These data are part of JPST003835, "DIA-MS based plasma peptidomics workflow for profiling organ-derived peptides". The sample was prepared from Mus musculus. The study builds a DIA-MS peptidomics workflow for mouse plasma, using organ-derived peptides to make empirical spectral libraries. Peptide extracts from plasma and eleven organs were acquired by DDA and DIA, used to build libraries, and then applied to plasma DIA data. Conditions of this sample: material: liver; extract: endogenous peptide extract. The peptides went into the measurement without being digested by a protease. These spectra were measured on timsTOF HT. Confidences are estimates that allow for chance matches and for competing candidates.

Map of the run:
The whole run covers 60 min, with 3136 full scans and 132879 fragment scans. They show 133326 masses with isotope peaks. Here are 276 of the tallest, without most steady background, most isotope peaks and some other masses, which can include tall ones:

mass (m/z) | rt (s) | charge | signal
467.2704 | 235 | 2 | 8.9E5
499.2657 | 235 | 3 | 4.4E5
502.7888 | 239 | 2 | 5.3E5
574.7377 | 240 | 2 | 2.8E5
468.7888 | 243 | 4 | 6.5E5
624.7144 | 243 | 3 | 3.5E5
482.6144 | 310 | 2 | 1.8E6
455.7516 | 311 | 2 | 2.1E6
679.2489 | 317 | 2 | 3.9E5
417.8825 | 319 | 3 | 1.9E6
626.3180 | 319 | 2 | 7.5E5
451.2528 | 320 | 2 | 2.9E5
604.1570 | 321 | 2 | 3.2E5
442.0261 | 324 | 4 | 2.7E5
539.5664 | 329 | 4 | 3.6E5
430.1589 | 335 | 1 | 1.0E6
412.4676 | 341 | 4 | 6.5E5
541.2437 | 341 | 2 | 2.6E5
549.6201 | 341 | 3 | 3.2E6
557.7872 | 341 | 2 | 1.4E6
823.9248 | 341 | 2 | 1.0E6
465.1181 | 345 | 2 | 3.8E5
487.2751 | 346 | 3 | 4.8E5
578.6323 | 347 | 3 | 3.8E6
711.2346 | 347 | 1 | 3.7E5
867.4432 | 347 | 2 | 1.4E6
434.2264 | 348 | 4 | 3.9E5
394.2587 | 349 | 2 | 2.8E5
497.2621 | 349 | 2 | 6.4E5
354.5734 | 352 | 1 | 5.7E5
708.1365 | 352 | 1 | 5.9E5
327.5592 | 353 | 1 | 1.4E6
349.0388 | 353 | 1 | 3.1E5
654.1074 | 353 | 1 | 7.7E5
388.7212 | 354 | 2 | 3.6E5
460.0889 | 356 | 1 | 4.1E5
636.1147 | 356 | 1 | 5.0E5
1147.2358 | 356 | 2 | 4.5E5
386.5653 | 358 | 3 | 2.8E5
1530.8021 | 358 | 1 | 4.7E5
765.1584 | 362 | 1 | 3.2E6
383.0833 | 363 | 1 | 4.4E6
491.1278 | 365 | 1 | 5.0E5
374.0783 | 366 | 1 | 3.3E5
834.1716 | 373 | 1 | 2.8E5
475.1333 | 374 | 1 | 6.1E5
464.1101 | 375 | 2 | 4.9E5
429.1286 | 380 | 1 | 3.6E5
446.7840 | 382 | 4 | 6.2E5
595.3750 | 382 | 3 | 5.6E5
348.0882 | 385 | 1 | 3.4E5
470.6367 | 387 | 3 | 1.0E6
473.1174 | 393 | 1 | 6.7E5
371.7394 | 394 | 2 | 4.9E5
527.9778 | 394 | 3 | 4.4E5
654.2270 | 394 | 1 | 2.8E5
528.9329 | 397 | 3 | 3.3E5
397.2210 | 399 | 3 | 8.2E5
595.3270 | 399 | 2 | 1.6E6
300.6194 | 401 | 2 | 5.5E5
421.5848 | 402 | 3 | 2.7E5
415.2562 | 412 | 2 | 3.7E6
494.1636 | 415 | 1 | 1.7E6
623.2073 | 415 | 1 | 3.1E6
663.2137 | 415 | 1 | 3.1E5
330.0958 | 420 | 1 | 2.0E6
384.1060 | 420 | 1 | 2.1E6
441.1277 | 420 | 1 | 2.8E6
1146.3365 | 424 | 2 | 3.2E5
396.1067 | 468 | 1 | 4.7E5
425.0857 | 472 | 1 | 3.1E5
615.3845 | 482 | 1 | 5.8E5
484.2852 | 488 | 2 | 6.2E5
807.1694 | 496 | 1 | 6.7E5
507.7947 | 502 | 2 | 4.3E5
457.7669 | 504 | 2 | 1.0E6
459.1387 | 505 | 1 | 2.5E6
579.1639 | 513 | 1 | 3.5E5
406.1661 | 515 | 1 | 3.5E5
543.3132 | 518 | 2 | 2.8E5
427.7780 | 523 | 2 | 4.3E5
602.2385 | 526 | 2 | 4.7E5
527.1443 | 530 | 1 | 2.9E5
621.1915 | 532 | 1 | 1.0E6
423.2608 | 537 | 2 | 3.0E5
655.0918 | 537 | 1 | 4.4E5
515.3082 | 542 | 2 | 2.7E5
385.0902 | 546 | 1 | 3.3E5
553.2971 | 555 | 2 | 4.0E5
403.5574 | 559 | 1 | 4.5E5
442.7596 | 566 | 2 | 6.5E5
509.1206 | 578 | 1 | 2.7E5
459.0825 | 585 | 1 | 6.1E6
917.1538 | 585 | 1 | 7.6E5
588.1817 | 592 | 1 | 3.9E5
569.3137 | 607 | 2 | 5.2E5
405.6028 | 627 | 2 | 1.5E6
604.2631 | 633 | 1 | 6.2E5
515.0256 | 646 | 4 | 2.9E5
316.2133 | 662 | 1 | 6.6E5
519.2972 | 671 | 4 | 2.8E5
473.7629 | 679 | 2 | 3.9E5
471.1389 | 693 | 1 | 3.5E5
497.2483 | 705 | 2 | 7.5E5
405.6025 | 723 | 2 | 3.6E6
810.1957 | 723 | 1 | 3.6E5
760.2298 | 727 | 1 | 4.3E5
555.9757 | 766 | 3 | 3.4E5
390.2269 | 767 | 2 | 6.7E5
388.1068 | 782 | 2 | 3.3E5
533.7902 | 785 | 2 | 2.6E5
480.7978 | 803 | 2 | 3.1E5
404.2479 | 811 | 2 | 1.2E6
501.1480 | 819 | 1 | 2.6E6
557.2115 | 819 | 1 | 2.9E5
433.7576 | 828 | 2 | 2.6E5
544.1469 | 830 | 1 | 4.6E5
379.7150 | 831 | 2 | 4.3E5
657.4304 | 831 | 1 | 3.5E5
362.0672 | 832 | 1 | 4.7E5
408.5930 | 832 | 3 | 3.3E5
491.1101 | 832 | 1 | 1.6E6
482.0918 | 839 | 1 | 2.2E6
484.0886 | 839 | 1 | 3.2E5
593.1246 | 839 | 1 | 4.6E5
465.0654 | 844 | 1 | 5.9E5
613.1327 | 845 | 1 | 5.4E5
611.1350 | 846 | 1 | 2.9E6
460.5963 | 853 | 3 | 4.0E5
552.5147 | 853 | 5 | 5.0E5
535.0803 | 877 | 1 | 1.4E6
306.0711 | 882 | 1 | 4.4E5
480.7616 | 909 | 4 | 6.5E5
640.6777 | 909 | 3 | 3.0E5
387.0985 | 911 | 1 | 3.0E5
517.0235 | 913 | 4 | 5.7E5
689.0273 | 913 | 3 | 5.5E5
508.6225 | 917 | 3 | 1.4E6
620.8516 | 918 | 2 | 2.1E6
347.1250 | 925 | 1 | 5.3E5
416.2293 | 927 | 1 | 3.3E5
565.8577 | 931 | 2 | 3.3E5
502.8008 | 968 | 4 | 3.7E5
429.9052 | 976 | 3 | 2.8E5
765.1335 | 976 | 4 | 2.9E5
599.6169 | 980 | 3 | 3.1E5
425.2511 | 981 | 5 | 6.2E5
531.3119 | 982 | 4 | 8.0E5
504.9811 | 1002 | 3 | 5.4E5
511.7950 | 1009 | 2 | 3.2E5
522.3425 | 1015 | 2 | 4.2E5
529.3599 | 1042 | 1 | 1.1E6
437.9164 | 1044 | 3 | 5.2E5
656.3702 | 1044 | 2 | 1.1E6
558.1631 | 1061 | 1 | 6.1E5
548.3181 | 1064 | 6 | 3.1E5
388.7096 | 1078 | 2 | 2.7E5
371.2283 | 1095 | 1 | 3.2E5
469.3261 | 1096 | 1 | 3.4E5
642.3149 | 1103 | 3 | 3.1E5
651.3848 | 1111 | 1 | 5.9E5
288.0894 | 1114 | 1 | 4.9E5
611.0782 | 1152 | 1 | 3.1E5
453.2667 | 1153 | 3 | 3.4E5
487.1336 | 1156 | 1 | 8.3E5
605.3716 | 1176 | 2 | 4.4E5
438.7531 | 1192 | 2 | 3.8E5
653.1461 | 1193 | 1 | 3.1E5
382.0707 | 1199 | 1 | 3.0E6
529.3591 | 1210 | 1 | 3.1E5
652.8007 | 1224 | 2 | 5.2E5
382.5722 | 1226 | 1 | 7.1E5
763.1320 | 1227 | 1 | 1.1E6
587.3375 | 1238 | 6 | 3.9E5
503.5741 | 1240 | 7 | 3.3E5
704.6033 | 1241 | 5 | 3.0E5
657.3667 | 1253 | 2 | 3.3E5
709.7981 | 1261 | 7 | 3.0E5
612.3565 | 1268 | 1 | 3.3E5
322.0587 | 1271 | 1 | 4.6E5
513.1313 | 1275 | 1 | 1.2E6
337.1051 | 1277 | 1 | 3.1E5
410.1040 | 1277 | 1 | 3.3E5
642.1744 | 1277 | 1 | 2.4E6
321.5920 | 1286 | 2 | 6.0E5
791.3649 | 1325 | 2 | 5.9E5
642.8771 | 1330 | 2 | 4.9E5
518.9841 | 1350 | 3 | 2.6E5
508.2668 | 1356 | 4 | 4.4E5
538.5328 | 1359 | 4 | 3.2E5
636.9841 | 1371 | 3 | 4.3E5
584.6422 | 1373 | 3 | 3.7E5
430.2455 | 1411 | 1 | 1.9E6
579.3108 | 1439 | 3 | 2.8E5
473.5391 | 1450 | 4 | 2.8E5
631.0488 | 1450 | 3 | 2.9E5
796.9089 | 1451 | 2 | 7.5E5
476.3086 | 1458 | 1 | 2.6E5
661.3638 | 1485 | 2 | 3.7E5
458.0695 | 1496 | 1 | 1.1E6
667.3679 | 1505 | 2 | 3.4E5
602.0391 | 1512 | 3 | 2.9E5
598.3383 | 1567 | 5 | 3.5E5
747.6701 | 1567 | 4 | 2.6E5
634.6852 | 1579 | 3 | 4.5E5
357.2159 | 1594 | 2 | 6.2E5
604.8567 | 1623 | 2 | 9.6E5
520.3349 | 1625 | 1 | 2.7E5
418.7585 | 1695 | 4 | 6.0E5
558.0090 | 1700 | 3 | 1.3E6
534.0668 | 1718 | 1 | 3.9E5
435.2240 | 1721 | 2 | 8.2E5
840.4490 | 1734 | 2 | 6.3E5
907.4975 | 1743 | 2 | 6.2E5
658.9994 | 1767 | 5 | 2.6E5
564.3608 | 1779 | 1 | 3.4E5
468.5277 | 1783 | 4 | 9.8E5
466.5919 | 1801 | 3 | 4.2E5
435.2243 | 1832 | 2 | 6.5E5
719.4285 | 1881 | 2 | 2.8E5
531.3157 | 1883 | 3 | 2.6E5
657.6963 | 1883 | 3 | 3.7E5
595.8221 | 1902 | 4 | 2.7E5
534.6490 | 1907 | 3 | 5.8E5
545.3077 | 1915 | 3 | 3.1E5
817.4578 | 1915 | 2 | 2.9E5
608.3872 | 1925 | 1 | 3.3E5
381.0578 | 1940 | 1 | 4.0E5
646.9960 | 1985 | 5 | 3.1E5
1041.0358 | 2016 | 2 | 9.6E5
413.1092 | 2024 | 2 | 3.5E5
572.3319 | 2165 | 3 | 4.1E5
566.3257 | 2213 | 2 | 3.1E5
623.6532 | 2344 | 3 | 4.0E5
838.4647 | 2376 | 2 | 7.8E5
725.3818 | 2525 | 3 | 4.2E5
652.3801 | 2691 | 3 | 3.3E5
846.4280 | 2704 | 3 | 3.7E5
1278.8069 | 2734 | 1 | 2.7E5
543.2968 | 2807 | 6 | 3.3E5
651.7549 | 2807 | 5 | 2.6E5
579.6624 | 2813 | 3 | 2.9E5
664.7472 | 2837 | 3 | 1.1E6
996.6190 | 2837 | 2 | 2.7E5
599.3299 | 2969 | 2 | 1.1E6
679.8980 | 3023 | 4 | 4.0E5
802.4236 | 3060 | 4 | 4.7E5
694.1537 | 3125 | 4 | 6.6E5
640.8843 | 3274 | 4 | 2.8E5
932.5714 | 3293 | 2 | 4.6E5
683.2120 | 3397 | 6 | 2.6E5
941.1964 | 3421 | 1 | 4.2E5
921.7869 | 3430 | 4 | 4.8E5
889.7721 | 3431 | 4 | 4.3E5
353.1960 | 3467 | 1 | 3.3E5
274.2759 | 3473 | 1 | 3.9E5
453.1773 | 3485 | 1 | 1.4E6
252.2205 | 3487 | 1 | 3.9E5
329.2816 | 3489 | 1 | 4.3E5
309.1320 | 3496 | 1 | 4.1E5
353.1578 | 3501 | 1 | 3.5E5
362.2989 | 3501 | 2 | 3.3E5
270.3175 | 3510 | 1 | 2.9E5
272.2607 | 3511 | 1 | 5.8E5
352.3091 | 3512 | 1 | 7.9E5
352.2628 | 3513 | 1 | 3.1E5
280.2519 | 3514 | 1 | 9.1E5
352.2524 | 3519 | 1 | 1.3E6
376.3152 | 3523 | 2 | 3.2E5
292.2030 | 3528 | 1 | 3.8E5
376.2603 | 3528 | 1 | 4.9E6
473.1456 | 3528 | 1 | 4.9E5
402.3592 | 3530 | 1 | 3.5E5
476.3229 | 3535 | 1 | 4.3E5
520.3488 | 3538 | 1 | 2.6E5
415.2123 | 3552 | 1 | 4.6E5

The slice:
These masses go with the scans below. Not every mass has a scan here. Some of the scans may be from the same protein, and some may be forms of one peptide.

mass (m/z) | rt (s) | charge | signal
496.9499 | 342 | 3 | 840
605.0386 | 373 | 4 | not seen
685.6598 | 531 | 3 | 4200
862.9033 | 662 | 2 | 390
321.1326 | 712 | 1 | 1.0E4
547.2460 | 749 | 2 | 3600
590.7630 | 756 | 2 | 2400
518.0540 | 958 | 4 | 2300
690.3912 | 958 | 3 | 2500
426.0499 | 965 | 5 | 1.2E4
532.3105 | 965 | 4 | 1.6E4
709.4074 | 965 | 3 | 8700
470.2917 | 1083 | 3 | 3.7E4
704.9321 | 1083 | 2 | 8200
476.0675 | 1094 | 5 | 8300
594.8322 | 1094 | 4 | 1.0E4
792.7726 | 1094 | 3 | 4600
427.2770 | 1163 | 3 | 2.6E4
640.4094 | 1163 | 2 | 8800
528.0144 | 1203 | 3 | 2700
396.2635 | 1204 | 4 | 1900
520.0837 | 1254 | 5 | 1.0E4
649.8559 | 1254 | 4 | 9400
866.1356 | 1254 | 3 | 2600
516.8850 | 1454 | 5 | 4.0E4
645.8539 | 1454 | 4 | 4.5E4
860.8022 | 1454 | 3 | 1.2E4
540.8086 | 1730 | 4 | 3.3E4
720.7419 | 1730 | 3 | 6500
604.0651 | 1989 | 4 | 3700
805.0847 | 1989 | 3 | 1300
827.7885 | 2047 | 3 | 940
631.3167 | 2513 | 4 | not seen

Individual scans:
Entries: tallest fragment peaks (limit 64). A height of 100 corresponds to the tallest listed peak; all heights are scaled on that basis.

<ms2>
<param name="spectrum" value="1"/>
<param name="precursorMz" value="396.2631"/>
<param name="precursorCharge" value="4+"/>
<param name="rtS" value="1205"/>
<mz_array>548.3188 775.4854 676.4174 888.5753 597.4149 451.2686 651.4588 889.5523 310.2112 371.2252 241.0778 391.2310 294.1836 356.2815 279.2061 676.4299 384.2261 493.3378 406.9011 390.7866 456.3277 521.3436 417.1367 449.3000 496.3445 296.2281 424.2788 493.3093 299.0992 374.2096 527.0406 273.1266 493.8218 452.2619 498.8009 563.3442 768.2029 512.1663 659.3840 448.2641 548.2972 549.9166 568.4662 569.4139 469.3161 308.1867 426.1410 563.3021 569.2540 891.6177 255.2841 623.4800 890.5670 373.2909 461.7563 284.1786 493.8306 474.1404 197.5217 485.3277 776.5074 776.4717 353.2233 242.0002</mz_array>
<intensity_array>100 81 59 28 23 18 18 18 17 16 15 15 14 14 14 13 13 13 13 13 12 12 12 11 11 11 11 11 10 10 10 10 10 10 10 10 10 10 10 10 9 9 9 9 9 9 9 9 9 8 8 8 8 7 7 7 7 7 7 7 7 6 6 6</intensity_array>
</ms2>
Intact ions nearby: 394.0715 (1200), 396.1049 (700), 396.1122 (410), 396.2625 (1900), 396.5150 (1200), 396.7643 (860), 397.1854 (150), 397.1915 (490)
First choice: KVKQLPLVKPYLR
Reliability: secure
From: Clathrin heavy chain 1 (Cltc, Q68FD5)
Peaks accounted for: 310.2112 is int PLV | 374.2096 is int PYL | 451.2686 is y_3+ | 469.3161 is int VKQL | 493.3093 is y_8++ | 548.3188 is y_4+ | 569.4139 is a_5+ | 597.4149 is b_5+ | 659.3840 is y_5-NH3+ | 676.4174 is y_5+ | 775.4854 is y_6+ | 888.5753 is y_7+

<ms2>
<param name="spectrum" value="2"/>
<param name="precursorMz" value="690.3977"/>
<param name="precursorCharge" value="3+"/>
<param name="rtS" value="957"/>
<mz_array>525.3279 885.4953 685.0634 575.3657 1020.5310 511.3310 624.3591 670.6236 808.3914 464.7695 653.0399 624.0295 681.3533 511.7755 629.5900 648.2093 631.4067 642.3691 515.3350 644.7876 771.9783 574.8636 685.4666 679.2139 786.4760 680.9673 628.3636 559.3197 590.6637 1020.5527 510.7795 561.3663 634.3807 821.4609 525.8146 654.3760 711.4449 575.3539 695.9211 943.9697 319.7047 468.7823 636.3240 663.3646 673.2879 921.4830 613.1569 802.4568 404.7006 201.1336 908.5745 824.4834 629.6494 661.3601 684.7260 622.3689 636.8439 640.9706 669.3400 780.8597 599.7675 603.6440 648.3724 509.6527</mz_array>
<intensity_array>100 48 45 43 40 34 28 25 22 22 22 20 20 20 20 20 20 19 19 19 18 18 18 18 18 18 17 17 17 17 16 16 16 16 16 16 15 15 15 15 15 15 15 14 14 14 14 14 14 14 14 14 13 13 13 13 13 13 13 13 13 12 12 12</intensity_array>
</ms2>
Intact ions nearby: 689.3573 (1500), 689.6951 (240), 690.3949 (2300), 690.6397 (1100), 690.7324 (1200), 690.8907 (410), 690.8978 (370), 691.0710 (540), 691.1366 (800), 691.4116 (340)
First choice: LSVKAKTAHIVLEDGTKMK
Reliability: probable
From: Carbamoyl-phosphate synthase [ammonia], mitochondrial (Cps1, Q8C196)
Peaks accounted for: 404.7006 is y_7++ | 468.7823 is b_9++ | 510.7795 is y_9++ | 525.3279 is b_10++ | 574.8636 is b_11++ | 631.4067 is b_12++ | 684.7260 is p-NH3+++ | 695.9211 is b_13++ | 711.4449 is b_7-NH3+ | 808.3914 is y_7+ | 821.4609 is y_15++ | 885.4953 is y_16++ | 921.4830 is y_8+ | 1020.5310 is y_9+

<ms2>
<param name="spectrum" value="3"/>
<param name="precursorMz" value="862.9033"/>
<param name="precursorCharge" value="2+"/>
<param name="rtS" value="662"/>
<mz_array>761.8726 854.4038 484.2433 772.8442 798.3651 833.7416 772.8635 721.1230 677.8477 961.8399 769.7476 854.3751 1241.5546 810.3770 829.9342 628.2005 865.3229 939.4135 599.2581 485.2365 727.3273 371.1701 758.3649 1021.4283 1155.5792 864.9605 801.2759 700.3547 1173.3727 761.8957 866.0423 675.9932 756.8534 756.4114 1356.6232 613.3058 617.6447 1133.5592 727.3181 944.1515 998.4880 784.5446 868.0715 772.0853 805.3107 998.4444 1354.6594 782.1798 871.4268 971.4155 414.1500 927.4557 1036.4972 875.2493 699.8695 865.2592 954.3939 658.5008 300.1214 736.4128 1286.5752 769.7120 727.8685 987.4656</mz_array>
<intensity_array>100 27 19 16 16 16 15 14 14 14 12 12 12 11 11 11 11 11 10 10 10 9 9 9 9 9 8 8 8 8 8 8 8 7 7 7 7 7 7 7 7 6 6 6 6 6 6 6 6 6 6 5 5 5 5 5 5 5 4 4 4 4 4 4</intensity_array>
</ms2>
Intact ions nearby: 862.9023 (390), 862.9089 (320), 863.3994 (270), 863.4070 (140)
First choice: SDPALQDAGDTSKKEY
Reliability: probable
From: Glycophorin-C (Gypc, Q78HU7)
Peaks accounted for: 300.1214 is b_3+ | 484.2433 is b_5+ | 727.3273 is b_7+ | 761.8726 is y_14++ | 798.3651 is b_8+ | 810.3770 is y_15-H2O++ | 854.3751 is p-NH3++ | 927.4557 is y_8+ | 998.4880 is y_9+ | 1241.5546 is y_11+ | 1286.5752 is b_13+ | 1354.6594 is y_12+

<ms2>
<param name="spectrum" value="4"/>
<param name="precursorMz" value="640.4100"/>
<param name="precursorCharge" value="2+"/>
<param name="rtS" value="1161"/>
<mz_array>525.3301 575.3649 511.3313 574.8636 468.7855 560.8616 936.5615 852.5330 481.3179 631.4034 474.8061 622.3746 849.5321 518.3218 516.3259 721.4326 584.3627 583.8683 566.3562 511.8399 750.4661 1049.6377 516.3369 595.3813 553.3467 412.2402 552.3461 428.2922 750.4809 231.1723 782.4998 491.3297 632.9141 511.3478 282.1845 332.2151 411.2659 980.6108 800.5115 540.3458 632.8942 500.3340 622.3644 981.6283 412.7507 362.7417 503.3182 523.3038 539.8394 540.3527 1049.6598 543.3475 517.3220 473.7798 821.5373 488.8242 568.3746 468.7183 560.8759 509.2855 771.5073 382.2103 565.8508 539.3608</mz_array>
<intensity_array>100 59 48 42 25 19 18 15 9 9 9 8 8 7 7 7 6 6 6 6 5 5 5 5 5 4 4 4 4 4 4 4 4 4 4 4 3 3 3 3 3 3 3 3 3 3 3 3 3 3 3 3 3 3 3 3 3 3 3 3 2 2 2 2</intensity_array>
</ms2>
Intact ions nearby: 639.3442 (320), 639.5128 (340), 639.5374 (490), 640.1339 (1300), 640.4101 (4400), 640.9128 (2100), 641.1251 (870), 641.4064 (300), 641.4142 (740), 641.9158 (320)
Against scan 2, the neutral mass is about 789.37 Da lighter. Recurring here: scan 2's b_9++, b_10++ and b_11++. Moved by the same mass: scan 2's y_9+ to 231.1723 (y_2+ here).
First choice: LSVKAKTAHIVL
Reliability: secure
From: Carbamoyl-phosphate synthase [ammonia], mitochondrial (Cps1, Q8C196)
Peaks accounted for: 231.1723 is y_2+ | 282.1845 is b_3-H2O+ | 411.2659 is b_4-NH3+ | 428.2922 is b_4+ | 468.7855 is b_9++ | 481.3179 is y_4+ | 516.3259 is b_10-H2O++ | 525.3301 is b_10++ | 540.3527 is y_10++ | 552.3461 is y_5+ | 565.8508 is b_11-H2O++ | 566.3562 is b_11-NH3++ | 574.8636 is b_11++ | 575.3649 is b_11++ M+1 | 583.8683 is y_11++ | 631.4034 is p-H2O++ | 852.5330 is y_8+ | 936.5615 is b_9+ | 980.6108 is y_9+ | 1049.6377 is b_10+

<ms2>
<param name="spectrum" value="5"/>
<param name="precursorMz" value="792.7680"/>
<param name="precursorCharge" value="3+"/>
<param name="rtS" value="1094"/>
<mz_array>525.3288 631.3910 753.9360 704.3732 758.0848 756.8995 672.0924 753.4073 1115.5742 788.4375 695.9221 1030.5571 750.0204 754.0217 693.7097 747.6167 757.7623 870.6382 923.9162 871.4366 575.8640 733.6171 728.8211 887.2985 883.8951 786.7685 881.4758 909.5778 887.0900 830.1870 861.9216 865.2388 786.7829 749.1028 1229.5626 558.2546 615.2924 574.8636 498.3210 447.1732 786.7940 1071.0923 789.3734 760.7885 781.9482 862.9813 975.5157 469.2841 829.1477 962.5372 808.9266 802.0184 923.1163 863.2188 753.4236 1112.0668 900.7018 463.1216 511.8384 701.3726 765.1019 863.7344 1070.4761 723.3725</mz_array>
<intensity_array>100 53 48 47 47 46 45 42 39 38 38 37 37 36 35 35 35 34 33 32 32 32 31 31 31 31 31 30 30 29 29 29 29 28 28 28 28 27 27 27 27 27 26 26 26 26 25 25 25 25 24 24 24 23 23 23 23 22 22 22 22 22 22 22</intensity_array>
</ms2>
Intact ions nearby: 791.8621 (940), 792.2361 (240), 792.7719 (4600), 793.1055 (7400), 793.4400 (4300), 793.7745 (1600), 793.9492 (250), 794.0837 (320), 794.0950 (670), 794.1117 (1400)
Relative to scan 2, the neutral mass is about 307.11 Da heavier. Recurring here: that scan's b_10++, b_11++ and b_13++. Shifted by that mass, divided by the ion's charge: that scan's y_7++ to 558.2546 (y_10++ here).
First choice: LSVKAKTAHIVLEDGTKMKGYS
Reliability: probable
From: Carbamoyl-phosphate synthase [ammonia], mitochondrial (Cps1, Q8C196)
Peaks accounted for: 525.3288 is b_10++ | 558.2546 is y_10++ | 574.8636 is b_11++ | 631.3910 is b_12++ | 695.9221 is b_13++ | 753.4236 is b_14++ | 781.9482 is b_15++ | 786.7685 is p-H2O+++ | 871.4366 is y_8+ | 1030.5571 is y_19-NH3++

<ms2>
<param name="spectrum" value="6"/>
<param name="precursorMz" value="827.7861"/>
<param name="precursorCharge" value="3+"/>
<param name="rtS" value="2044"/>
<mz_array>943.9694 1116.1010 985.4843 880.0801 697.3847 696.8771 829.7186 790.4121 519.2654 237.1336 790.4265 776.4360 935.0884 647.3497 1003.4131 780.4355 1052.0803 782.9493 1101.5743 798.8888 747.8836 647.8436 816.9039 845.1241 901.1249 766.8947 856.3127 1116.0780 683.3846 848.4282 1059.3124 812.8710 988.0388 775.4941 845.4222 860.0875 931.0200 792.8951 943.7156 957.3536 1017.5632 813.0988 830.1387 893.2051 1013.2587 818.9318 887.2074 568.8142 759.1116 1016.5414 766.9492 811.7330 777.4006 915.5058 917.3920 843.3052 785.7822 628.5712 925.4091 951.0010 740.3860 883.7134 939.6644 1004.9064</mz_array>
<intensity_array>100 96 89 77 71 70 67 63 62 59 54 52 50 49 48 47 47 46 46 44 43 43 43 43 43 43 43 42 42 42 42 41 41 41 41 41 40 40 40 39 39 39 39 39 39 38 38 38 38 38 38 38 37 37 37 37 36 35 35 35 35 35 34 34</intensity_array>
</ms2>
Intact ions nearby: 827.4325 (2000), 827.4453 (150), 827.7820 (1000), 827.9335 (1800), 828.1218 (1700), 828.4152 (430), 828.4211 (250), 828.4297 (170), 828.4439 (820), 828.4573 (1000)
First choice: none found

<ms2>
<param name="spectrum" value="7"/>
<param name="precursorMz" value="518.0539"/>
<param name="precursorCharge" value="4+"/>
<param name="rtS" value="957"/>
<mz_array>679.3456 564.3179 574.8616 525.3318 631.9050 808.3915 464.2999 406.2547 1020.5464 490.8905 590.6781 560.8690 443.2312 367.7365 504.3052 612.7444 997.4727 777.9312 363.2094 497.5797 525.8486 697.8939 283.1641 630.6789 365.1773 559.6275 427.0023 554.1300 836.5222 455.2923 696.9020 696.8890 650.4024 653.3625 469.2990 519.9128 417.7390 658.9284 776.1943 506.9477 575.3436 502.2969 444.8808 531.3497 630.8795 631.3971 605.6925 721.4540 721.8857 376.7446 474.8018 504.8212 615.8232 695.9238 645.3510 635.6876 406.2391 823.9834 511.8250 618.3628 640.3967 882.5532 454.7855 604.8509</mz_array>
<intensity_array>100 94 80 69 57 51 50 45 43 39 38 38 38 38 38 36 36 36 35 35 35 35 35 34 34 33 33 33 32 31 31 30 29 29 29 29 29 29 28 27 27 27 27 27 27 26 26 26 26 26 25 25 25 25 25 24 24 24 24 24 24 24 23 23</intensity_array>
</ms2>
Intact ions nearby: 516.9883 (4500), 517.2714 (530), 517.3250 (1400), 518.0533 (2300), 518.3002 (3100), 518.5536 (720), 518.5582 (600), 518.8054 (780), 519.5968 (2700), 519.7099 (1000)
The same neutral mass as scan 2, in a different charge state and at about the same time. Recurring here: that scan's b_10++, b_11++, b_12++, b_13++, y_7+ and y_9+.
First choice: LSVKAKTAHIVLEDGTKMK
Reliability: probable
From: Carbamoyl-phosphate synthase [ammonia], mitochondrial (Cps1, Q8C196)
Peaks accounted for: 406.2547 is y_3+ | 525.3318 is b_10++ | 564.3179 is y_5+ | 574.8616 is b_11++ | 590.6781 is y_16+++ | 631.3971 is b_12++ | 679.3456 is y_6+ | 695.9238 is b_13++ | 721.8857 is y_13++ | 808.3915 is y_7+ | 1020.5464 is y_9+

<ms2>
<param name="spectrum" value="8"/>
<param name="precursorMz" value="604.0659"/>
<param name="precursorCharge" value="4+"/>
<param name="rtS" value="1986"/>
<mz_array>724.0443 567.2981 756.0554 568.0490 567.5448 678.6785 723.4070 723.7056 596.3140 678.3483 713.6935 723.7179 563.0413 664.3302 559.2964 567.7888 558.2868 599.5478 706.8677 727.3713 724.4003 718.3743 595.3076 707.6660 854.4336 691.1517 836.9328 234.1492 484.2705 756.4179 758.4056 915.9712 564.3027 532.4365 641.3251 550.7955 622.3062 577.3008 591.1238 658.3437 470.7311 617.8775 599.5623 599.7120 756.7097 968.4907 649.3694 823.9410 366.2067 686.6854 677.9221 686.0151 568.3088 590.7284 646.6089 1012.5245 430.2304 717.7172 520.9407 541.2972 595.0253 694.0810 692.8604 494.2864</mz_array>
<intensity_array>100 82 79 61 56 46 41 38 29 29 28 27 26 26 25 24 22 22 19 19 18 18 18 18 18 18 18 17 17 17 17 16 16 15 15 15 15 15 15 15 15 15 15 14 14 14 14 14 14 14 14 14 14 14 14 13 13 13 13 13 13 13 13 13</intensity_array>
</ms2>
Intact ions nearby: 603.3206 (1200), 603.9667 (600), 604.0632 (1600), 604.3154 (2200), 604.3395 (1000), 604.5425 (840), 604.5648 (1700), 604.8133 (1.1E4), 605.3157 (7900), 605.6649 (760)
First choice: FPLERPKSMSTDGLMKFVDSK
Reliability: probable
From: Citrate synthase, mitochondrial (Cs, Q9CZU6)
Peaks accounted for: 234.1492 is y_2+ | 430.2304 is y_4-H2O+ | 484.2705 is y_8++ | 567.2981 is y_20++++ | 567.5448 is y_20++++ M+1 | 577.3008 is y_5-H2O+ | 595.3076 is y_5+ | 599.5623 is p-H2O++++ | 664.3302 is y_12++ | 686.0151 is y_18+++ | 723.4070 is y_6+ | 723.7056 is y_19+++ | 727.3713 is b_19+++ | 756.0554 is y_20+++ | 854.4336 is y_7+

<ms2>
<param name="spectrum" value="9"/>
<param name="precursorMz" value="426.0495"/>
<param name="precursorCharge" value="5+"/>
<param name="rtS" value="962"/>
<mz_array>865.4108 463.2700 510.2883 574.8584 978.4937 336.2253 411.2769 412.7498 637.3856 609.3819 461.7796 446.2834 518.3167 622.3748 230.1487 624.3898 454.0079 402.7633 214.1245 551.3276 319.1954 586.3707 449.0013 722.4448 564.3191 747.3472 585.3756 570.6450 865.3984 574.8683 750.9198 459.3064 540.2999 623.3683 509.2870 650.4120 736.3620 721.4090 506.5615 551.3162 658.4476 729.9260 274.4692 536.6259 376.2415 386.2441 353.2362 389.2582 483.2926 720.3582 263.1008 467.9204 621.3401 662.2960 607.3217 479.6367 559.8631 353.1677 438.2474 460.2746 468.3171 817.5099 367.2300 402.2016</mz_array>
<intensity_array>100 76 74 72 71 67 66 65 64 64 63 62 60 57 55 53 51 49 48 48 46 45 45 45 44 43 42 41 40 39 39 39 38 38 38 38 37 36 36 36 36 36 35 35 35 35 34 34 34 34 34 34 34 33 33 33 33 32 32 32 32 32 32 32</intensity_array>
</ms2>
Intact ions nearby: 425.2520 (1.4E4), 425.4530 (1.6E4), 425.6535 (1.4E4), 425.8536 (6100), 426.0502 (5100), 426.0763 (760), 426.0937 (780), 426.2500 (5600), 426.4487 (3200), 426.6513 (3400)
Against scan 7, the neutral mass is about 57.02 Da heavier. Recurring here: scan 7's b_11++. Moved by the same mass: that scan's y_3+ to 463.2700 (y_4+ here), y_5+ to 621.3401 (y_6+ here), y_6+ to 736.3620 (y_7+ here), y_7+ to 865.4108 (y_8+ here).
First choice: LSVKAKTAHIVLEDGTKMKG
Reliability: probable
From: Carbamoyl-phosphate synthase [ammonia], mitochondrial (Cps1, Q8C196)
Peaks accounted for: 460.2746 is b_9-NH3++ | 463.2700 is y_4+ | 564.3191 is y_5+ | 574.8584 is b_11++ | 621.3401 is y_6+ | 736.3620 is y_7+ | 865.4108 is y_8+ | 978.4937 is y_9+

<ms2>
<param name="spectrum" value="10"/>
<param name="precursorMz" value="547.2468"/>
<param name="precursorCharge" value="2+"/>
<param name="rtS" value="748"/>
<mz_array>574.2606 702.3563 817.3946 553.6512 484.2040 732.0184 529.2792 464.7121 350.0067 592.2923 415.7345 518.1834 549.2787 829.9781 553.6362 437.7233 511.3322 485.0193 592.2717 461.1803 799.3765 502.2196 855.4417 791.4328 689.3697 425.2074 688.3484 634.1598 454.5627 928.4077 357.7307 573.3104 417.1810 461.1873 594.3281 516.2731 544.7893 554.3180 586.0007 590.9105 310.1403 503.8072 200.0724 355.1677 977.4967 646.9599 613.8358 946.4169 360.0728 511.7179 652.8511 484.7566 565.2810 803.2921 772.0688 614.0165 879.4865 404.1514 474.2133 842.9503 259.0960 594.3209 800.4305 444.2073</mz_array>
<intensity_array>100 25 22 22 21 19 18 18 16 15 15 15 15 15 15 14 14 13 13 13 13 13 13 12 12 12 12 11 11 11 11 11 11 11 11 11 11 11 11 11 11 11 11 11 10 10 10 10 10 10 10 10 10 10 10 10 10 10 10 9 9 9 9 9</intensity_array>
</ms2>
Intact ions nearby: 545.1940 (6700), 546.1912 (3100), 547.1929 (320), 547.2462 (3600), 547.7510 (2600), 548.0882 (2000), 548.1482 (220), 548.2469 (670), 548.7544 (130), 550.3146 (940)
First choice: EDPHLPQEE
Reliability: secure
From: 2-oxoisovalerate dehydrogenase subunit alpha, mitochondrial (Bckdha, P50136)
Peaks accounted for: 259.0960 is y_2-H2O+ | 425.2074 is y_7++ | 461.1803 is b_4-H2O+ | 464.7121 is b_8-H2O++ | 474.2133 is y_8-NH3++ | 484.2040 is y_4-H2O+ | 502.2196 is y_4+ | 573.3104 is int PHLPQ | 574.2606 is b_5-H2O+ | 592.2717 is b_5+ | 702.3563 is int PHLPQE | 799.3765 is b_7-H2O+ | 817.3946 is b_7+ | 928.4077 is b_8-H2O+ | 946.4169 is b_8+

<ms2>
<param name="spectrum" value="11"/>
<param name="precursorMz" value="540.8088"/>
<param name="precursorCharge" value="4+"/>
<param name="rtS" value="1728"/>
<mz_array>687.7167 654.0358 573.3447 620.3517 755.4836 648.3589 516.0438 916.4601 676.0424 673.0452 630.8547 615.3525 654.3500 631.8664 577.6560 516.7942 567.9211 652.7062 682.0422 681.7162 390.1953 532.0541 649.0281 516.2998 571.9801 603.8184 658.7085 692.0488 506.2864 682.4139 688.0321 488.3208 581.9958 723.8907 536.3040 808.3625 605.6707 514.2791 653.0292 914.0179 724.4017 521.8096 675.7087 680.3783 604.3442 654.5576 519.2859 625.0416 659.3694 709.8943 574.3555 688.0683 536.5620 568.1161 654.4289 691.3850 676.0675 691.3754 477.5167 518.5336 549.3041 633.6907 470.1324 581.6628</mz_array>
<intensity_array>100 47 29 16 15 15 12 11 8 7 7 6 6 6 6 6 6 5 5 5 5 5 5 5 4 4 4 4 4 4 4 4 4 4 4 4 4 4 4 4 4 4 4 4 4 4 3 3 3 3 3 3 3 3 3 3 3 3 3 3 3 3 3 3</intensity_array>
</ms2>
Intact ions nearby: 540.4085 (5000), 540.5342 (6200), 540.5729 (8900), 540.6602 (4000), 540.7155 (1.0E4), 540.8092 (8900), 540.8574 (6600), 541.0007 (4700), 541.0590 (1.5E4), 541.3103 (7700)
First choice: VTTKRQWDFSRPGIRLLS
Reliability: secure
From: Carbamoyl-phosphate synthase [ammonia], mitochondrial (Cps1, Q8C196)
Peaks accounted for: 488.3208 is y_4+ | 516.0438 is y_17++++ | 536.3040 is p-H2O++++ | 573.3447 is y_10++ | 577.6560 is y_14+++ | 620.3517 is y_15+++ | 630.8547 is y_11++ | 654.0358 is y_16+++ | 687.7167 is y_17+++ | 723.8907 is y_12++ | 755.4836 is y_7+

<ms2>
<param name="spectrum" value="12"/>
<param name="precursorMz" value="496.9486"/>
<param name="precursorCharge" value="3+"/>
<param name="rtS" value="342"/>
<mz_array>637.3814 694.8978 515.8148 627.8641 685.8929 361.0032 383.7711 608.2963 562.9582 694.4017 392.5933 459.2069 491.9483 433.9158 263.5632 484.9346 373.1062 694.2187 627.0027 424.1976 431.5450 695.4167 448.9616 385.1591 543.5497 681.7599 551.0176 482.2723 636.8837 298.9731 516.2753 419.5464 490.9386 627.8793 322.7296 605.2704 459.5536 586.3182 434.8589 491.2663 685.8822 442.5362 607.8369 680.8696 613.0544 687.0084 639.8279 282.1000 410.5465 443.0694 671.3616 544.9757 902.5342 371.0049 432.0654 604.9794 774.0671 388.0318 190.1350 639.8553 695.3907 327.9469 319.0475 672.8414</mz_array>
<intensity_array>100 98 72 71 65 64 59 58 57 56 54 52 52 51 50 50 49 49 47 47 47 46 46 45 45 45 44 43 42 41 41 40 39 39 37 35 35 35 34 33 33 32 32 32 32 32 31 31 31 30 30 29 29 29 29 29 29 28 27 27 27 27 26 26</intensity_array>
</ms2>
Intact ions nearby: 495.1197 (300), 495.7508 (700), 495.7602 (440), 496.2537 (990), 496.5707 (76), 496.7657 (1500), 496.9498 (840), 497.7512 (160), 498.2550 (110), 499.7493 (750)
First choice: TDEIKEEKKIQK
Reliability: secure
From: Complement component 1 Q subcomponent-binding protein, mitochondrial (C1qbp, O35658)
Peaks accounted for: 322.7296 is y_5++ | 459.2069 is b_4+ | 490.9386 is p-H2O+++ | 491.2663 is p-NH3+++ | 515.8148 is y_8++ | 607.8369 is b_10++ | 627.8793 is y_10-H2O++ | 636.8837 is y_10++ | 685.8822 is y_11-NH3++ | 694.4017 is y_11++ | 902.5342 is y_7+

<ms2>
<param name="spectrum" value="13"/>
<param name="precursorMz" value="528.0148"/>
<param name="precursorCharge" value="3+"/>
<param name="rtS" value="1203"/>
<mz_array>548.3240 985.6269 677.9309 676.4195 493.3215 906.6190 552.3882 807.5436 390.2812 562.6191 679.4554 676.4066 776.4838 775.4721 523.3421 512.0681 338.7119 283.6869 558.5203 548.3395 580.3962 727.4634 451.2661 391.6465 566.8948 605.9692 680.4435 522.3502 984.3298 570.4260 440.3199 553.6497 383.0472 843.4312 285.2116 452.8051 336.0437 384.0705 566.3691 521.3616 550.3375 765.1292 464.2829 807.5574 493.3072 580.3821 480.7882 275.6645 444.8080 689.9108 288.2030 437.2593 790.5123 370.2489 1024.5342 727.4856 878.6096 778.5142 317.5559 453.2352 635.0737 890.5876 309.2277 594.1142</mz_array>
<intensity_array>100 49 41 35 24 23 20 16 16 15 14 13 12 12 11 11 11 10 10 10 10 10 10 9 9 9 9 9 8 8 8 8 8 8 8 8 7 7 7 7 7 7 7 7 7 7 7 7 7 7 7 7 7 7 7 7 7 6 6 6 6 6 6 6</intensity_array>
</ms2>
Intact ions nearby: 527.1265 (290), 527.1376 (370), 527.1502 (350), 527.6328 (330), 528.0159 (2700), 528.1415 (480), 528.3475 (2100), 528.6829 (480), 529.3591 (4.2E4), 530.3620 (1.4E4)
The same neutral mass as scan 1, in a different charge state and at about the same time. The peaks in common include that scan's y_3+, y_4+, y_5+, y_6+ and y_8++.
First choice: KVKQLPLVKPYLR
Reliability: secure
From: Clathrin heavy chain 1 (Cltc, Q68FD5)
Peaks accounted for: 288.2030 is y_2+ | 338.7119 is y_5++ | 444.8080 is b_8-H2O++ | 451.2661 is y_3+ | 493.3072 is y_8++ | 548.3240 is y_4+ | 580.3821 is b_5-NH3+ | 676.4195 is y_5+ | 677.9309 is y_11++ | 727.4634 is y_12++ | 775.4721 is y_6+ | 790.5123 is b_7-NH3+ | 807.5436 is b_7+ | 906.6190 is b_8+ | 985.6269 is y_8+

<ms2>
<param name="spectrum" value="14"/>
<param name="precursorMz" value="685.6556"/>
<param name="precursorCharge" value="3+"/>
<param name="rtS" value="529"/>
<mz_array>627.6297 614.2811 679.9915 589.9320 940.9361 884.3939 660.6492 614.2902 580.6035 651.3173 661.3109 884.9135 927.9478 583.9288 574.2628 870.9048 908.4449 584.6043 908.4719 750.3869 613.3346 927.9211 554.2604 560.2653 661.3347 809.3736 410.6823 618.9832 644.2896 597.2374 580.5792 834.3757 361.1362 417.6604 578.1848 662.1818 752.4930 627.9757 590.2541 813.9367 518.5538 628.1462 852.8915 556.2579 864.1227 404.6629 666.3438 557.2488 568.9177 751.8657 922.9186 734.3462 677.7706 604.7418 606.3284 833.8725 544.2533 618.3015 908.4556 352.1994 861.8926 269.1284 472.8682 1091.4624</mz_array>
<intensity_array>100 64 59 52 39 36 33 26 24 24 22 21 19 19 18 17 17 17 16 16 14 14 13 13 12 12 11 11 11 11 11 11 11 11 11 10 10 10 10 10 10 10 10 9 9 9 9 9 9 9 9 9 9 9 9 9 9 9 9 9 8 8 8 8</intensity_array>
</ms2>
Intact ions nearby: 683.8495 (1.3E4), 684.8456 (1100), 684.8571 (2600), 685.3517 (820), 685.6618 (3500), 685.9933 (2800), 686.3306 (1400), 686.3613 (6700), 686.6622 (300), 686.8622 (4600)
First choice: TIHSDHEGGNVSAHTSHLVG
Reliability: probable
From: Citrate synthase, mitochondrial (Cs, Q9CZU6)
Peaks accounted for: 352.1994 is b_3+ | 410.6823 is b_7++ | 554.2604 is b_5+ | 574.2628 is b_11++ | 613.3346 is y_6+ | 614.2811 is y_18+++ | 618.3015 is y_13++ | 644.2896 is b_13-H2O++ | 679.9915 is p-NH3+++ | 750.3869 is y_7+ | 884.3939 is b_17++ | 908.4556 is y_9+ | 940.9361 is b_18++

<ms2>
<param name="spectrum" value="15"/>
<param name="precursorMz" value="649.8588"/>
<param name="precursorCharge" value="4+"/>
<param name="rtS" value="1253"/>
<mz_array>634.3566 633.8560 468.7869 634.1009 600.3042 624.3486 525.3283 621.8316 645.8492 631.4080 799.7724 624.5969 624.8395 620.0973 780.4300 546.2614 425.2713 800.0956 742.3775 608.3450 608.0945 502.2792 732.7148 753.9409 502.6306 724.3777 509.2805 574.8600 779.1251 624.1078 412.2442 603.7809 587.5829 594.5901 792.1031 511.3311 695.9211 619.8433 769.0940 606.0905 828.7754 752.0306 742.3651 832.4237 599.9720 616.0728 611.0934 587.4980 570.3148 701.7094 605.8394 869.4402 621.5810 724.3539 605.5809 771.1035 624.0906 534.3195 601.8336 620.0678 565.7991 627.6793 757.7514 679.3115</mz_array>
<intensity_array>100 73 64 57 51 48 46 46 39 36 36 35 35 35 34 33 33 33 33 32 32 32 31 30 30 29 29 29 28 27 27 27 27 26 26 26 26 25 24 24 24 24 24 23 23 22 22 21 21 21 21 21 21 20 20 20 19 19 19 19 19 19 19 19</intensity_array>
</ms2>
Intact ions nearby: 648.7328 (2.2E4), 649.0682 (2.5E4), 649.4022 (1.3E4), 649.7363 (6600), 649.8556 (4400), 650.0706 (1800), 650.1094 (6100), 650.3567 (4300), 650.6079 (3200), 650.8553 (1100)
Against scan 5, the neutral mass is about 220.12 Da heavier. Shared peaks include scan 5's b_10++, b_11++ and b_13++.
First choice: LSVKAKTAHIVLEDGTKM[Oxidation]KGYSFG
Reliability: probable
From: Carbamoyl-phosphate synthase [ammonia], mitochondrial (Cps1, Q8C196)
Peaks accounted for: 468.7869 is b_9++ | 502.6306 is b_14+++ | 525.3283 is b_10++ | 546.2614 is y_10++ | 574.8600 is b_11++ | 599.9720 is y_16+++ | 603.7809 is y_11++ | 621.5810 is y_23++++ | 621.8316 is y_23++++ M+1 | 631.4080 is b_12++ | 633.8560 is p-CH4SO++++ | 634.1009 is p-CH4SO++++ M+1 | 634.3566 is p-CH4SO++++ M+2 | 695.9211 is b_13++ | 792.1031 is b_22+++

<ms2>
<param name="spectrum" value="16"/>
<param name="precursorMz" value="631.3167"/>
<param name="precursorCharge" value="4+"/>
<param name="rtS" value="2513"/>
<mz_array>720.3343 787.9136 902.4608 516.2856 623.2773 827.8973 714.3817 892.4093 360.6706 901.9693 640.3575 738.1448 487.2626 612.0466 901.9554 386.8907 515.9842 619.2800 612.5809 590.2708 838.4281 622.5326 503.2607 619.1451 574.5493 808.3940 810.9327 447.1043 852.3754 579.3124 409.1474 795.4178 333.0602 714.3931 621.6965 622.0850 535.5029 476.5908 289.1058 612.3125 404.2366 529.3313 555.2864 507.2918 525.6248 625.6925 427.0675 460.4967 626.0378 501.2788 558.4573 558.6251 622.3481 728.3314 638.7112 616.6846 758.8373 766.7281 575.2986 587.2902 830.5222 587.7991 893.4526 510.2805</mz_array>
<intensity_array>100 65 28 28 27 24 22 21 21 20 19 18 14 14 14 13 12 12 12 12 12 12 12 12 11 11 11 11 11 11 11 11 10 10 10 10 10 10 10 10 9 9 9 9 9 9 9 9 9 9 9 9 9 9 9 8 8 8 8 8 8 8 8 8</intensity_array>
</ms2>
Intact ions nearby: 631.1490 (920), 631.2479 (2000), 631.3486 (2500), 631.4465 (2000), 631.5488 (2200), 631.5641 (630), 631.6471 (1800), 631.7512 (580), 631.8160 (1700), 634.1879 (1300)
First choice: NLRQQVEQFARGFPMPGFDER
Reliability: probable
From: Serine hydroxymethyltransferase, mitochondrial (Shmt2, Q9CZN7)
Peaks accounted for: 360.6706 is y_6++ | 476.5908 is b_12+++ | 622.3481 is b_5-H2O+ | 623.2773 is y_5+ | 640.3575 is b_5+ | 714.3817 is b_12++ | 720.3343 is y_6+ | 787.9136 is b_13++ | 827.8973 is y_14++ | 892.4093 is y_15++ | 893.4526 is b_15-NH3++ | 901.9554 is b_15++ | 902.4608 is b_15++ M+1

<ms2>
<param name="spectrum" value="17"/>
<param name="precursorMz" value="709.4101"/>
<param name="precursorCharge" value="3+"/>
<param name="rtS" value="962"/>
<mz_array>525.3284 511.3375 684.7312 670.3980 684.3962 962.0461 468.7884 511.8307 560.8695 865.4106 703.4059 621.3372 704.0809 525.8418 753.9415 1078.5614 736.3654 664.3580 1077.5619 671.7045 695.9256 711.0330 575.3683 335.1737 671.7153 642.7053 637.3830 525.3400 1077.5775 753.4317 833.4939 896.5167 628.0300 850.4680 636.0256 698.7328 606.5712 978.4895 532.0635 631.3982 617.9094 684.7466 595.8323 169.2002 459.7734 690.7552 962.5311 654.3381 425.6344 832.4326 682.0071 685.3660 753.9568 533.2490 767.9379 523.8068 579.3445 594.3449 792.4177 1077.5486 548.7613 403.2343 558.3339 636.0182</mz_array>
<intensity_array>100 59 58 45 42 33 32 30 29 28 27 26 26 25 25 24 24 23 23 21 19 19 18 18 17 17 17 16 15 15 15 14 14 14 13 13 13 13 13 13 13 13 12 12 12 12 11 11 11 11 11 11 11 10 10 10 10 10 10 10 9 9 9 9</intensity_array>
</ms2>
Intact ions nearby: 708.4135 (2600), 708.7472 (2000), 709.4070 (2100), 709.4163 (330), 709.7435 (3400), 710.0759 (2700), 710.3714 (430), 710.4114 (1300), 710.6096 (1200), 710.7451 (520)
Same neutral mass as scan 9, in a different charge state and at about the same time. The peaks in common include that scan's y_6+, y_7+, y_8+ and y_9+.
First choice: LSVKAKTAHIVLEDGTKMKG
Reliability: probable
From: Carbamoyl-phosphate synthase [ammonia], mitochondrial (Cps1, Q8C196)
Peaks accounted for: 335.1737 is y_3+ | 459.7734 is b_9-H2O++ | 468.7884 is b_9++ | 525.3284 is b_10++ | 595.8323 is y_11++ | 621.3372 is y_6+ | 631.3982 is b_12++ | 664.3580 is y_12++ | 671.7153 is y_19+++ | 695.9256 is b_13++ | 703.4059 is p-H2O+++ | 736.3654 is y_7+ | 753.4317 is b_14++ | 865.4106 is y_8+ | 896.5167 is b_17++ | 962.0461 is b_18++ | 978.4895 is y_9+ | 1077.5619 is y_10+ | 1078.5614 is y_10+ M+1

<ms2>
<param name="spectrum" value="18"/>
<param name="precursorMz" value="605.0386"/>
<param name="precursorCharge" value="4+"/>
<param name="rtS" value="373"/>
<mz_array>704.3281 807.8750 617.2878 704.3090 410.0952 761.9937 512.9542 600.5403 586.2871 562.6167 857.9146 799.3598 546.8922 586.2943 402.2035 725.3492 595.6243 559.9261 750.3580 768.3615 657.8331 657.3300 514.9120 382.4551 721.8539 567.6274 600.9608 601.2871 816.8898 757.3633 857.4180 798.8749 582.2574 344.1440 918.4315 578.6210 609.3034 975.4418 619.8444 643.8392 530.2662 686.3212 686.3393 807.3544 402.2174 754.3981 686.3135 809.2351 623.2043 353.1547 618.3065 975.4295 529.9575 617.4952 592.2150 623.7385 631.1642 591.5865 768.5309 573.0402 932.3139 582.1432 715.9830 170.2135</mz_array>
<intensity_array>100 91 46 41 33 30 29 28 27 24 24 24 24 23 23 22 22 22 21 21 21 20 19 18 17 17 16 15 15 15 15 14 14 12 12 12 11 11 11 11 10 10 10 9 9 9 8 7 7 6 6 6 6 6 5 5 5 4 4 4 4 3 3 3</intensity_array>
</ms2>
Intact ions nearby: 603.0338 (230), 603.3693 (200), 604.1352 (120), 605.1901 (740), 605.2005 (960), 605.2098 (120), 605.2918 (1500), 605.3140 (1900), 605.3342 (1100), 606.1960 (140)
First choice: APRKEDRSASSGAEGDVSSEREP
Reliability: probable
From: D-aminoacyl-tRNA deacylase 1 (Dtd1, Q9DD18)
Peaks accounted for: 344.1440 is y_6-NH3++ | 402.2035 is y_7++ | 530.2662 is y_4+ | 600.5403 is p-H2O++++ | 600.9608 is b_18+++ | 617.2878 is y_5+ | 657.3300 is b_13++ | 657.8331 is b_13++ M+1 | 686.3135 is y_6-H2O+ | 704.3281 is y_6+ | 721.8539 is b_14++ | 750.3580 is b_15++ | 798.8749 is b_16-H2O++ | 799.3598 is b_16-NH3++ | 807.8750 is b_16++ | 857.4180 is b_17++ | 857.9146 is b_17++ M+1 | 918.4315 is y_8+ | 975.4418 is y_9+

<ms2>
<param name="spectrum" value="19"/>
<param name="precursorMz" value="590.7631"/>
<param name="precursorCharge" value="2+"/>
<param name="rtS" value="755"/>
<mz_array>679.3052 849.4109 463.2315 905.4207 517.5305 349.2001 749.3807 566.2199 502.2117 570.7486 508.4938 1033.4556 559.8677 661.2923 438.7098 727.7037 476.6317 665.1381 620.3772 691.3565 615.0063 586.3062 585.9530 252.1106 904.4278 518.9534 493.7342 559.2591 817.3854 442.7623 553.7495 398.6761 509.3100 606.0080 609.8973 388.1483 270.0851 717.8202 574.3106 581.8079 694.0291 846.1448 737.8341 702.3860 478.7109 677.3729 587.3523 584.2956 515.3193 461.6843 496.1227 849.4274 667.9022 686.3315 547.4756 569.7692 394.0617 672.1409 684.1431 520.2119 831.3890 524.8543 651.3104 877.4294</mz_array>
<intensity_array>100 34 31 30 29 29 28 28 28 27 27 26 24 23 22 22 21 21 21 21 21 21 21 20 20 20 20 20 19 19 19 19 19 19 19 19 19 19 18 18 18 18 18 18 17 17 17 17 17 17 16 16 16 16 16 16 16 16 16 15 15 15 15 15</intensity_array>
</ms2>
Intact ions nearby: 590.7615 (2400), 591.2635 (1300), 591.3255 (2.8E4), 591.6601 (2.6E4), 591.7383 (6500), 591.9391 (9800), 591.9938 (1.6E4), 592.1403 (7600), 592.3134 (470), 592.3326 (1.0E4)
Compared with scan 10, this peptide measures about 87.03 Da heavier. The peaks in common include scan 10's y_4+. Moved by the same mass: scan 10's b_5+ to 679.3052 (b_6+ here), b_7+ to 904.4278 (b_8+ here), b_8+ to 1033.4556 (b_9+ here).
First choice: SEDPHLPQEE
Reliability: secure
From: 2-oxoisovalerate dehydrogenase subunit alpha, mitochondrial (Bckdha, P50136)
Peaks accounted for: 502.2117 is y_4+ | 566.2199 is b_5+ | 651.3104 is a_6+ | 661.2923 is b_6-H2O+ | 679.3052 is b_6+ | 831.3890 is y_7-H2O+ | 849.4109 is y_7+ | 904.4278 is b_8+ | 1033.4556 is b_9+

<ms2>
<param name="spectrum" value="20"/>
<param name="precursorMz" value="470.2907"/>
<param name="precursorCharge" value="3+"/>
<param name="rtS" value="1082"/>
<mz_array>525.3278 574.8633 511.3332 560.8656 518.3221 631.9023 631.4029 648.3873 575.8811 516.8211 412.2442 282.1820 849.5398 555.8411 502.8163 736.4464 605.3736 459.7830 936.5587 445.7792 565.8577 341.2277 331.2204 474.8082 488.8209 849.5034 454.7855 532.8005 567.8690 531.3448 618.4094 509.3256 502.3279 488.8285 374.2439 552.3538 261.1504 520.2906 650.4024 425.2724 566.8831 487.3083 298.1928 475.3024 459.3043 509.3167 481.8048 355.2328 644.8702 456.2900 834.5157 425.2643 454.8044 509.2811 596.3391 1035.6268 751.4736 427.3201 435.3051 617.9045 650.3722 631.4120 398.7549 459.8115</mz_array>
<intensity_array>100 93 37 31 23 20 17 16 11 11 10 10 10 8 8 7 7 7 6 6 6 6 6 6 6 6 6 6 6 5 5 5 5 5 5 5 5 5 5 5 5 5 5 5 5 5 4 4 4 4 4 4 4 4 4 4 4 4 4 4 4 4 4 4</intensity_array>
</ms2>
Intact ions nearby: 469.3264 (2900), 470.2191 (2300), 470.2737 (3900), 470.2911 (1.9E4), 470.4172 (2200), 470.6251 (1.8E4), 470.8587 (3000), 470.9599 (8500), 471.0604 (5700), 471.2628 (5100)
Compared with scan 4, the neutral mass is about 129.04 Da heavier. Shared peaks include scan 4's b_9+, b_10++ and b_11++. Shifted by that mass, divided by the ion's charge: that scan's y_11++ to 648.3873 (y_12++ here).
First choice: LSVKAKTAHIVLE
Reliability: probable
From: Carbamoyl-phosphate synthase [ammonia], mitochondrial (Cps1, Q8C196)
Peaks accounted for: 282.1820 is b_3-H2O+ | 459.7830 is b_9-H2O++ | 516.8211 is b_10-NH3++ | 525.3278 is b_10++ | 565.8577 is b_11-H2O++ | 574.8633 is b_11++ | 631.4029 is b_12++ | 631.9023 is b_12++ M+1 | 648.3873 is y_12++ | 936.5587 is b_9+

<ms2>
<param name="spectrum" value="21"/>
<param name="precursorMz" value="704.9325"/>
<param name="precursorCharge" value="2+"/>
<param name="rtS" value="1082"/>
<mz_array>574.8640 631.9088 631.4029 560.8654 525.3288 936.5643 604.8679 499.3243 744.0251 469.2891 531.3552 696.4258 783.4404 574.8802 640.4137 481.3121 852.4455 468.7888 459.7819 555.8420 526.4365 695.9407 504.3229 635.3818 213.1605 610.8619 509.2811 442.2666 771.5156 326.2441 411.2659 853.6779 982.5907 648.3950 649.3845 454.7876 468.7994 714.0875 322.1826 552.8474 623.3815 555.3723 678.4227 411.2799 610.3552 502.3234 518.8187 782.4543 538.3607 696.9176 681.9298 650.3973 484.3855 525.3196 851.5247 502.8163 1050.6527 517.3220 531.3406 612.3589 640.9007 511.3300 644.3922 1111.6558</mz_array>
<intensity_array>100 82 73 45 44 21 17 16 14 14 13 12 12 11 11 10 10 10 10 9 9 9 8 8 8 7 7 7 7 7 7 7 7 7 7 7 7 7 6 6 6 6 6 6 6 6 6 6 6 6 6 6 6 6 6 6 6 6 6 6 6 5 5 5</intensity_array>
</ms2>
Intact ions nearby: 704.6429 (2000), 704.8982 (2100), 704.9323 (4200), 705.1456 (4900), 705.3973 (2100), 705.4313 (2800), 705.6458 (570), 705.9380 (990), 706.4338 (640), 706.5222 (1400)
Same neutral mass as scan 20, in a different charge state and at about the same time. Recurring here: that scan's b_9+, b_10++, b_11++, b_12++ and y_12++.
First choice: LSVKAKTAHIVLE
Reliability: secure
From: Carbamoyl-phosphate synthase [ammonia], mitochondrial (Cps1, Q8C196)
Peaks accounted for: 213.1605 is int IV | 326.2441 is int IVL | 411.2659 is b_4-NH3+ | 459.7819 is b_9-H2O++ | 468.7888 is b_9++ | 481.3121 is b_5-H2O+ | 499.3243 is b_5+ | 525.3288 is b_10++ | 574.8640 is b_11++ | 604.8679 is y_11++ | 610.3552 is y_5+ | 631.4029 is b_12++ | 631.9088 is b_12++ M+1 | 648.3950 is y_12++ | 696.4258 is p-NH3++ | 782.4543 is y_7+ | 936.5643 is b_9+

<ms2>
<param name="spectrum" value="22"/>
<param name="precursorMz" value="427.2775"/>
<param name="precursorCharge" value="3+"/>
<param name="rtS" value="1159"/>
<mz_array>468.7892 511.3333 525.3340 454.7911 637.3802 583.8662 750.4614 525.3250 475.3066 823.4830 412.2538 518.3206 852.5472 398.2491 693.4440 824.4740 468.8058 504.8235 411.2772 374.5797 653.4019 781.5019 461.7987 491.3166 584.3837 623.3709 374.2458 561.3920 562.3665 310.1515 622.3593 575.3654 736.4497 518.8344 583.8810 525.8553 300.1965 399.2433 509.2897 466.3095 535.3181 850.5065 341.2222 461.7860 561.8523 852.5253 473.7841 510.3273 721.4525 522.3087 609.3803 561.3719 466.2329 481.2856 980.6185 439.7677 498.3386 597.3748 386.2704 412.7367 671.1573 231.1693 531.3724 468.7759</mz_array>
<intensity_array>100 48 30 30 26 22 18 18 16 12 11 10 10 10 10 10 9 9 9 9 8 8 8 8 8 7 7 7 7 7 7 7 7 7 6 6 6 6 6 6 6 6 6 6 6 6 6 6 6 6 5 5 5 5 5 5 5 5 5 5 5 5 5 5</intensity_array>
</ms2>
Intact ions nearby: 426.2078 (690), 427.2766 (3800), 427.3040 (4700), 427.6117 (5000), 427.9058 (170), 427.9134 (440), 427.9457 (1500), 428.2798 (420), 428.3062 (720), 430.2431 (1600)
The same neutral mass as scan 4, at another charge and at about the same time. The peaks in common include that scan's b_9++, b_10++, y_2+, y_8+, y_9+ and y_11++.
First choice: LSVKAKTAHIVL
Reliability: secure
From: Carbamoyl-phosphate synthase [ammonia], mitochondrial (Cps1, Q8C196)
Peaks accounted for: 231.1693 is y_2+ | 300.1965 is b_3+ | 310.1515 is int TAH | 468.7892 is b_9++ | 525.3250 is b_10++ | 583.8662 is y_11++ | 653.4019 is y_6+ | 781.5019 is y_7+ | 852.5253 is y_8+ | 980.6185 is y_9+

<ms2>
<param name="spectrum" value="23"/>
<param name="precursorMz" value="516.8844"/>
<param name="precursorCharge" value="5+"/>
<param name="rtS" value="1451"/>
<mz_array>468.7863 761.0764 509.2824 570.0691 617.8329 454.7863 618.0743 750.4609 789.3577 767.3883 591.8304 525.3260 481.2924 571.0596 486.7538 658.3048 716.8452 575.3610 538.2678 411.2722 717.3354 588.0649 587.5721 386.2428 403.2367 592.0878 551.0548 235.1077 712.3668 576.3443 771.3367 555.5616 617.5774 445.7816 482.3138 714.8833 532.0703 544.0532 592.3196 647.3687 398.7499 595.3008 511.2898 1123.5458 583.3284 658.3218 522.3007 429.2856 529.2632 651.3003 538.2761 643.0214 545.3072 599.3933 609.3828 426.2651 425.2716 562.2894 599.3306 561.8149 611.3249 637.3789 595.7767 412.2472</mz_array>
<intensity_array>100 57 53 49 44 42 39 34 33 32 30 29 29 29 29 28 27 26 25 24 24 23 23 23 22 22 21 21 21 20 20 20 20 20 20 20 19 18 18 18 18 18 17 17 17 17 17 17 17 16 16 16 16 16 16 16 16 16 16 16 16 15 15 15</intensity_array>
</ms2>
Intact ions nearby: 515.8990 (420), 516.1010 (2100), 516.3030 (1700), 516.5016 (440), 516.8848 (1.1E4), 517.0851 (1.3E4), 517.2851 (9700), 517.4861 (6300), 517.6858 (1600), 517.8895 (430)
Compared with scan 15, the neutral mass is about 16.02 Da lighter. Recurring here: that scan's b_9++ and b_10++. Moved by the same mass, divided by the ion's charge: that scan's y_11++ to 595.7767.
First choice: LSVKAKTAHIVLEDGTKMKGYSFG
Reliability: probable
From: Carbamoyl-phosphate synthase [ammonia], mitochondrial (Cps1, Q8C196)
Peaks accounted for: 386.2428 is int SVKA | 429.2856 is int KAKT | 468.7863 is b_9++ | 525.3260 is b_10++ | 529.2632 is y_10-H2O++ | 538.2678 is y_10++ | 595.7767 is y_11++ | 651.3003 is y_12-H2O++ | 658.3218 is y_6+ | 716.8452 is y_13++ | 761.0764 is y_21+++ | 789.3577 is y_7+

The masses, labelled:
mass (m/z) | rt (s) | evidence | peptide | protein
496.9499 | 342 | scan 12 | TDEIKEEKKIQK | C1qbp
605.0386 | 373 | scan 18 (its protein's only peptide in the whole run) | APRKEDRSASSGAEGDVSSEREP | Dtd1 (rests on one peptide)
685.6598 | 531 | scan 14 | TIHSDHEGGNVSAHTSHLVG | Cs
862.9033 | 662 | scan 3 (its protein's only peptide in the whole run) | SDPALQDAGDTSKKEY | Gypc (rests on one peptide)
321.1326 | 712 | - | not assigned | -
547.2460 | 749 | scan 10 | EDPHLPQEE | Bckdha
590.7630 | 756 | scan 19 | SEDPHLPQEE | Bckdha
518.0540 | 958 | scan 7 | LSVKAKTAHIVLEDGTKMK | Cps1
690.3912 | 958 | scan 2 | LSVKAKTAHIVLEDGTKMK | Cps1
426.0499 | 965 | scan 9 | LSVKAKTAHIVLEDGTKMKG | Cps1
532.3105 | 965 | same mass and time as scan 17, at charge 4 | LSVKAKTAHIVLEDGTKMKG | Cps1
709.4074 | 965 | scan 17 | LSVKAKTAHIVLEDGTKMKG | Cps1
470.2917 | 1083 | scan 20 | LSVKAKTAHIVLE | Cps1
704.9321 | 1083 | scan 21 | LSVKAKTAHIVLE | Cps1
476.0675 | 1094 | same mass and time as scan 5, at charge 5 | LSVKAKTAHIVLEDGTKMKGYS | Cps1
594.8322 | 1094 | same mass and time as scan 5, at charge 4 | LSVKAKTAHIVLEDGTKMKGYS | Cps1
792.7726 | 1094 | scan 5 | LSVKAKTAHIVLEDGTKMKGYS | Cps1
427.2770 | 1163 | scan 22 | LSVKAKTAHIVL | Cps1
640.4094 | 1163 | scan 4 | LSVKAKTAHIVL | Cps1
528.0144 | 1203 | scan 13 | KVKQLPLVKPYLR | Cltc
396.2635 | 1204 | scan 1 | KVKQLPLVKPYLR | Cltc
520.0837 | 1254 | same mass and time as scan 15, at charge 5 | LSVKAKTAHIVLEDGTKM[Oxidation]KGYSFG | Cps1
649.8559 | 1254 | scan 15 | LSVKAKTAHIVLEDGTKM[Oxidation]KGYSFG | Cps1
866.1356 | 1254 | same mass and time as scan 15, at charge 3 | LSVKAKTAHIVLEDGTKM[Oxidation]KGYSFG | Cps1
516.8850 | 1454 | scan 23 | LSVKAKTAHIVLEDGTKMKGYSFG | Cps1
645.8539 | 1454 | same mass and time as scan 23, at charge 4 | LSVKAKTAHIVLEDGTKMKGYSFG | Cps1
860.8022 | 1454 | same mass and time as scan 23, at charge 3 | LSVKAKTAHIVLEDGTKMKGYSFG | Cps1
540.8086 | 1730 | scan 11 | VTTKRQWDFSRPGIRLLS | Cps1
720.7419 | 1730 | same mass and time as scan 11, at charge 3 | VTTKRQWDFSRPGIRLLS | Cps1
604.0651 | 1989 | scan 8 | FPLERPKSMSTDGLMKFVDSK | Cs
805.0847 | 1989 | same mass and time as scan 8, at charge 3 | FPLERPKSMSTDGLMKFVDSK | Cs
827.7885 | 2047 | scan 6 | not assigned | -
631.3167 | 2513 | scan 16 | NLRQQVEQFARGFPMPGFDER | Shmt2

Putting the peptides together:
- Scans 2, 4, 5, 7, 9, 11, 15, 17, 20, 21, 22 and 23: 7 peptides of Carbamoyl-phosphate synthase [ammonia], mitochondrial (Cps1, Q8C196). These scans cover residues 23-62 of its 1500 residues.
- Scans 8 and 14: 2 peptides of Citrate synthase, mitochondrial (Cs, Q9CZU6). These scans cover residues 260-279 and 444-464 of its 464 residues.
- Scans 10 and 19: 2 peptides of 2-oxoisovalerate dehydrogenase subunit alpha, mitochondrial (Bckdha, P50136). These scans cover residues 89-98 of its 442 residues.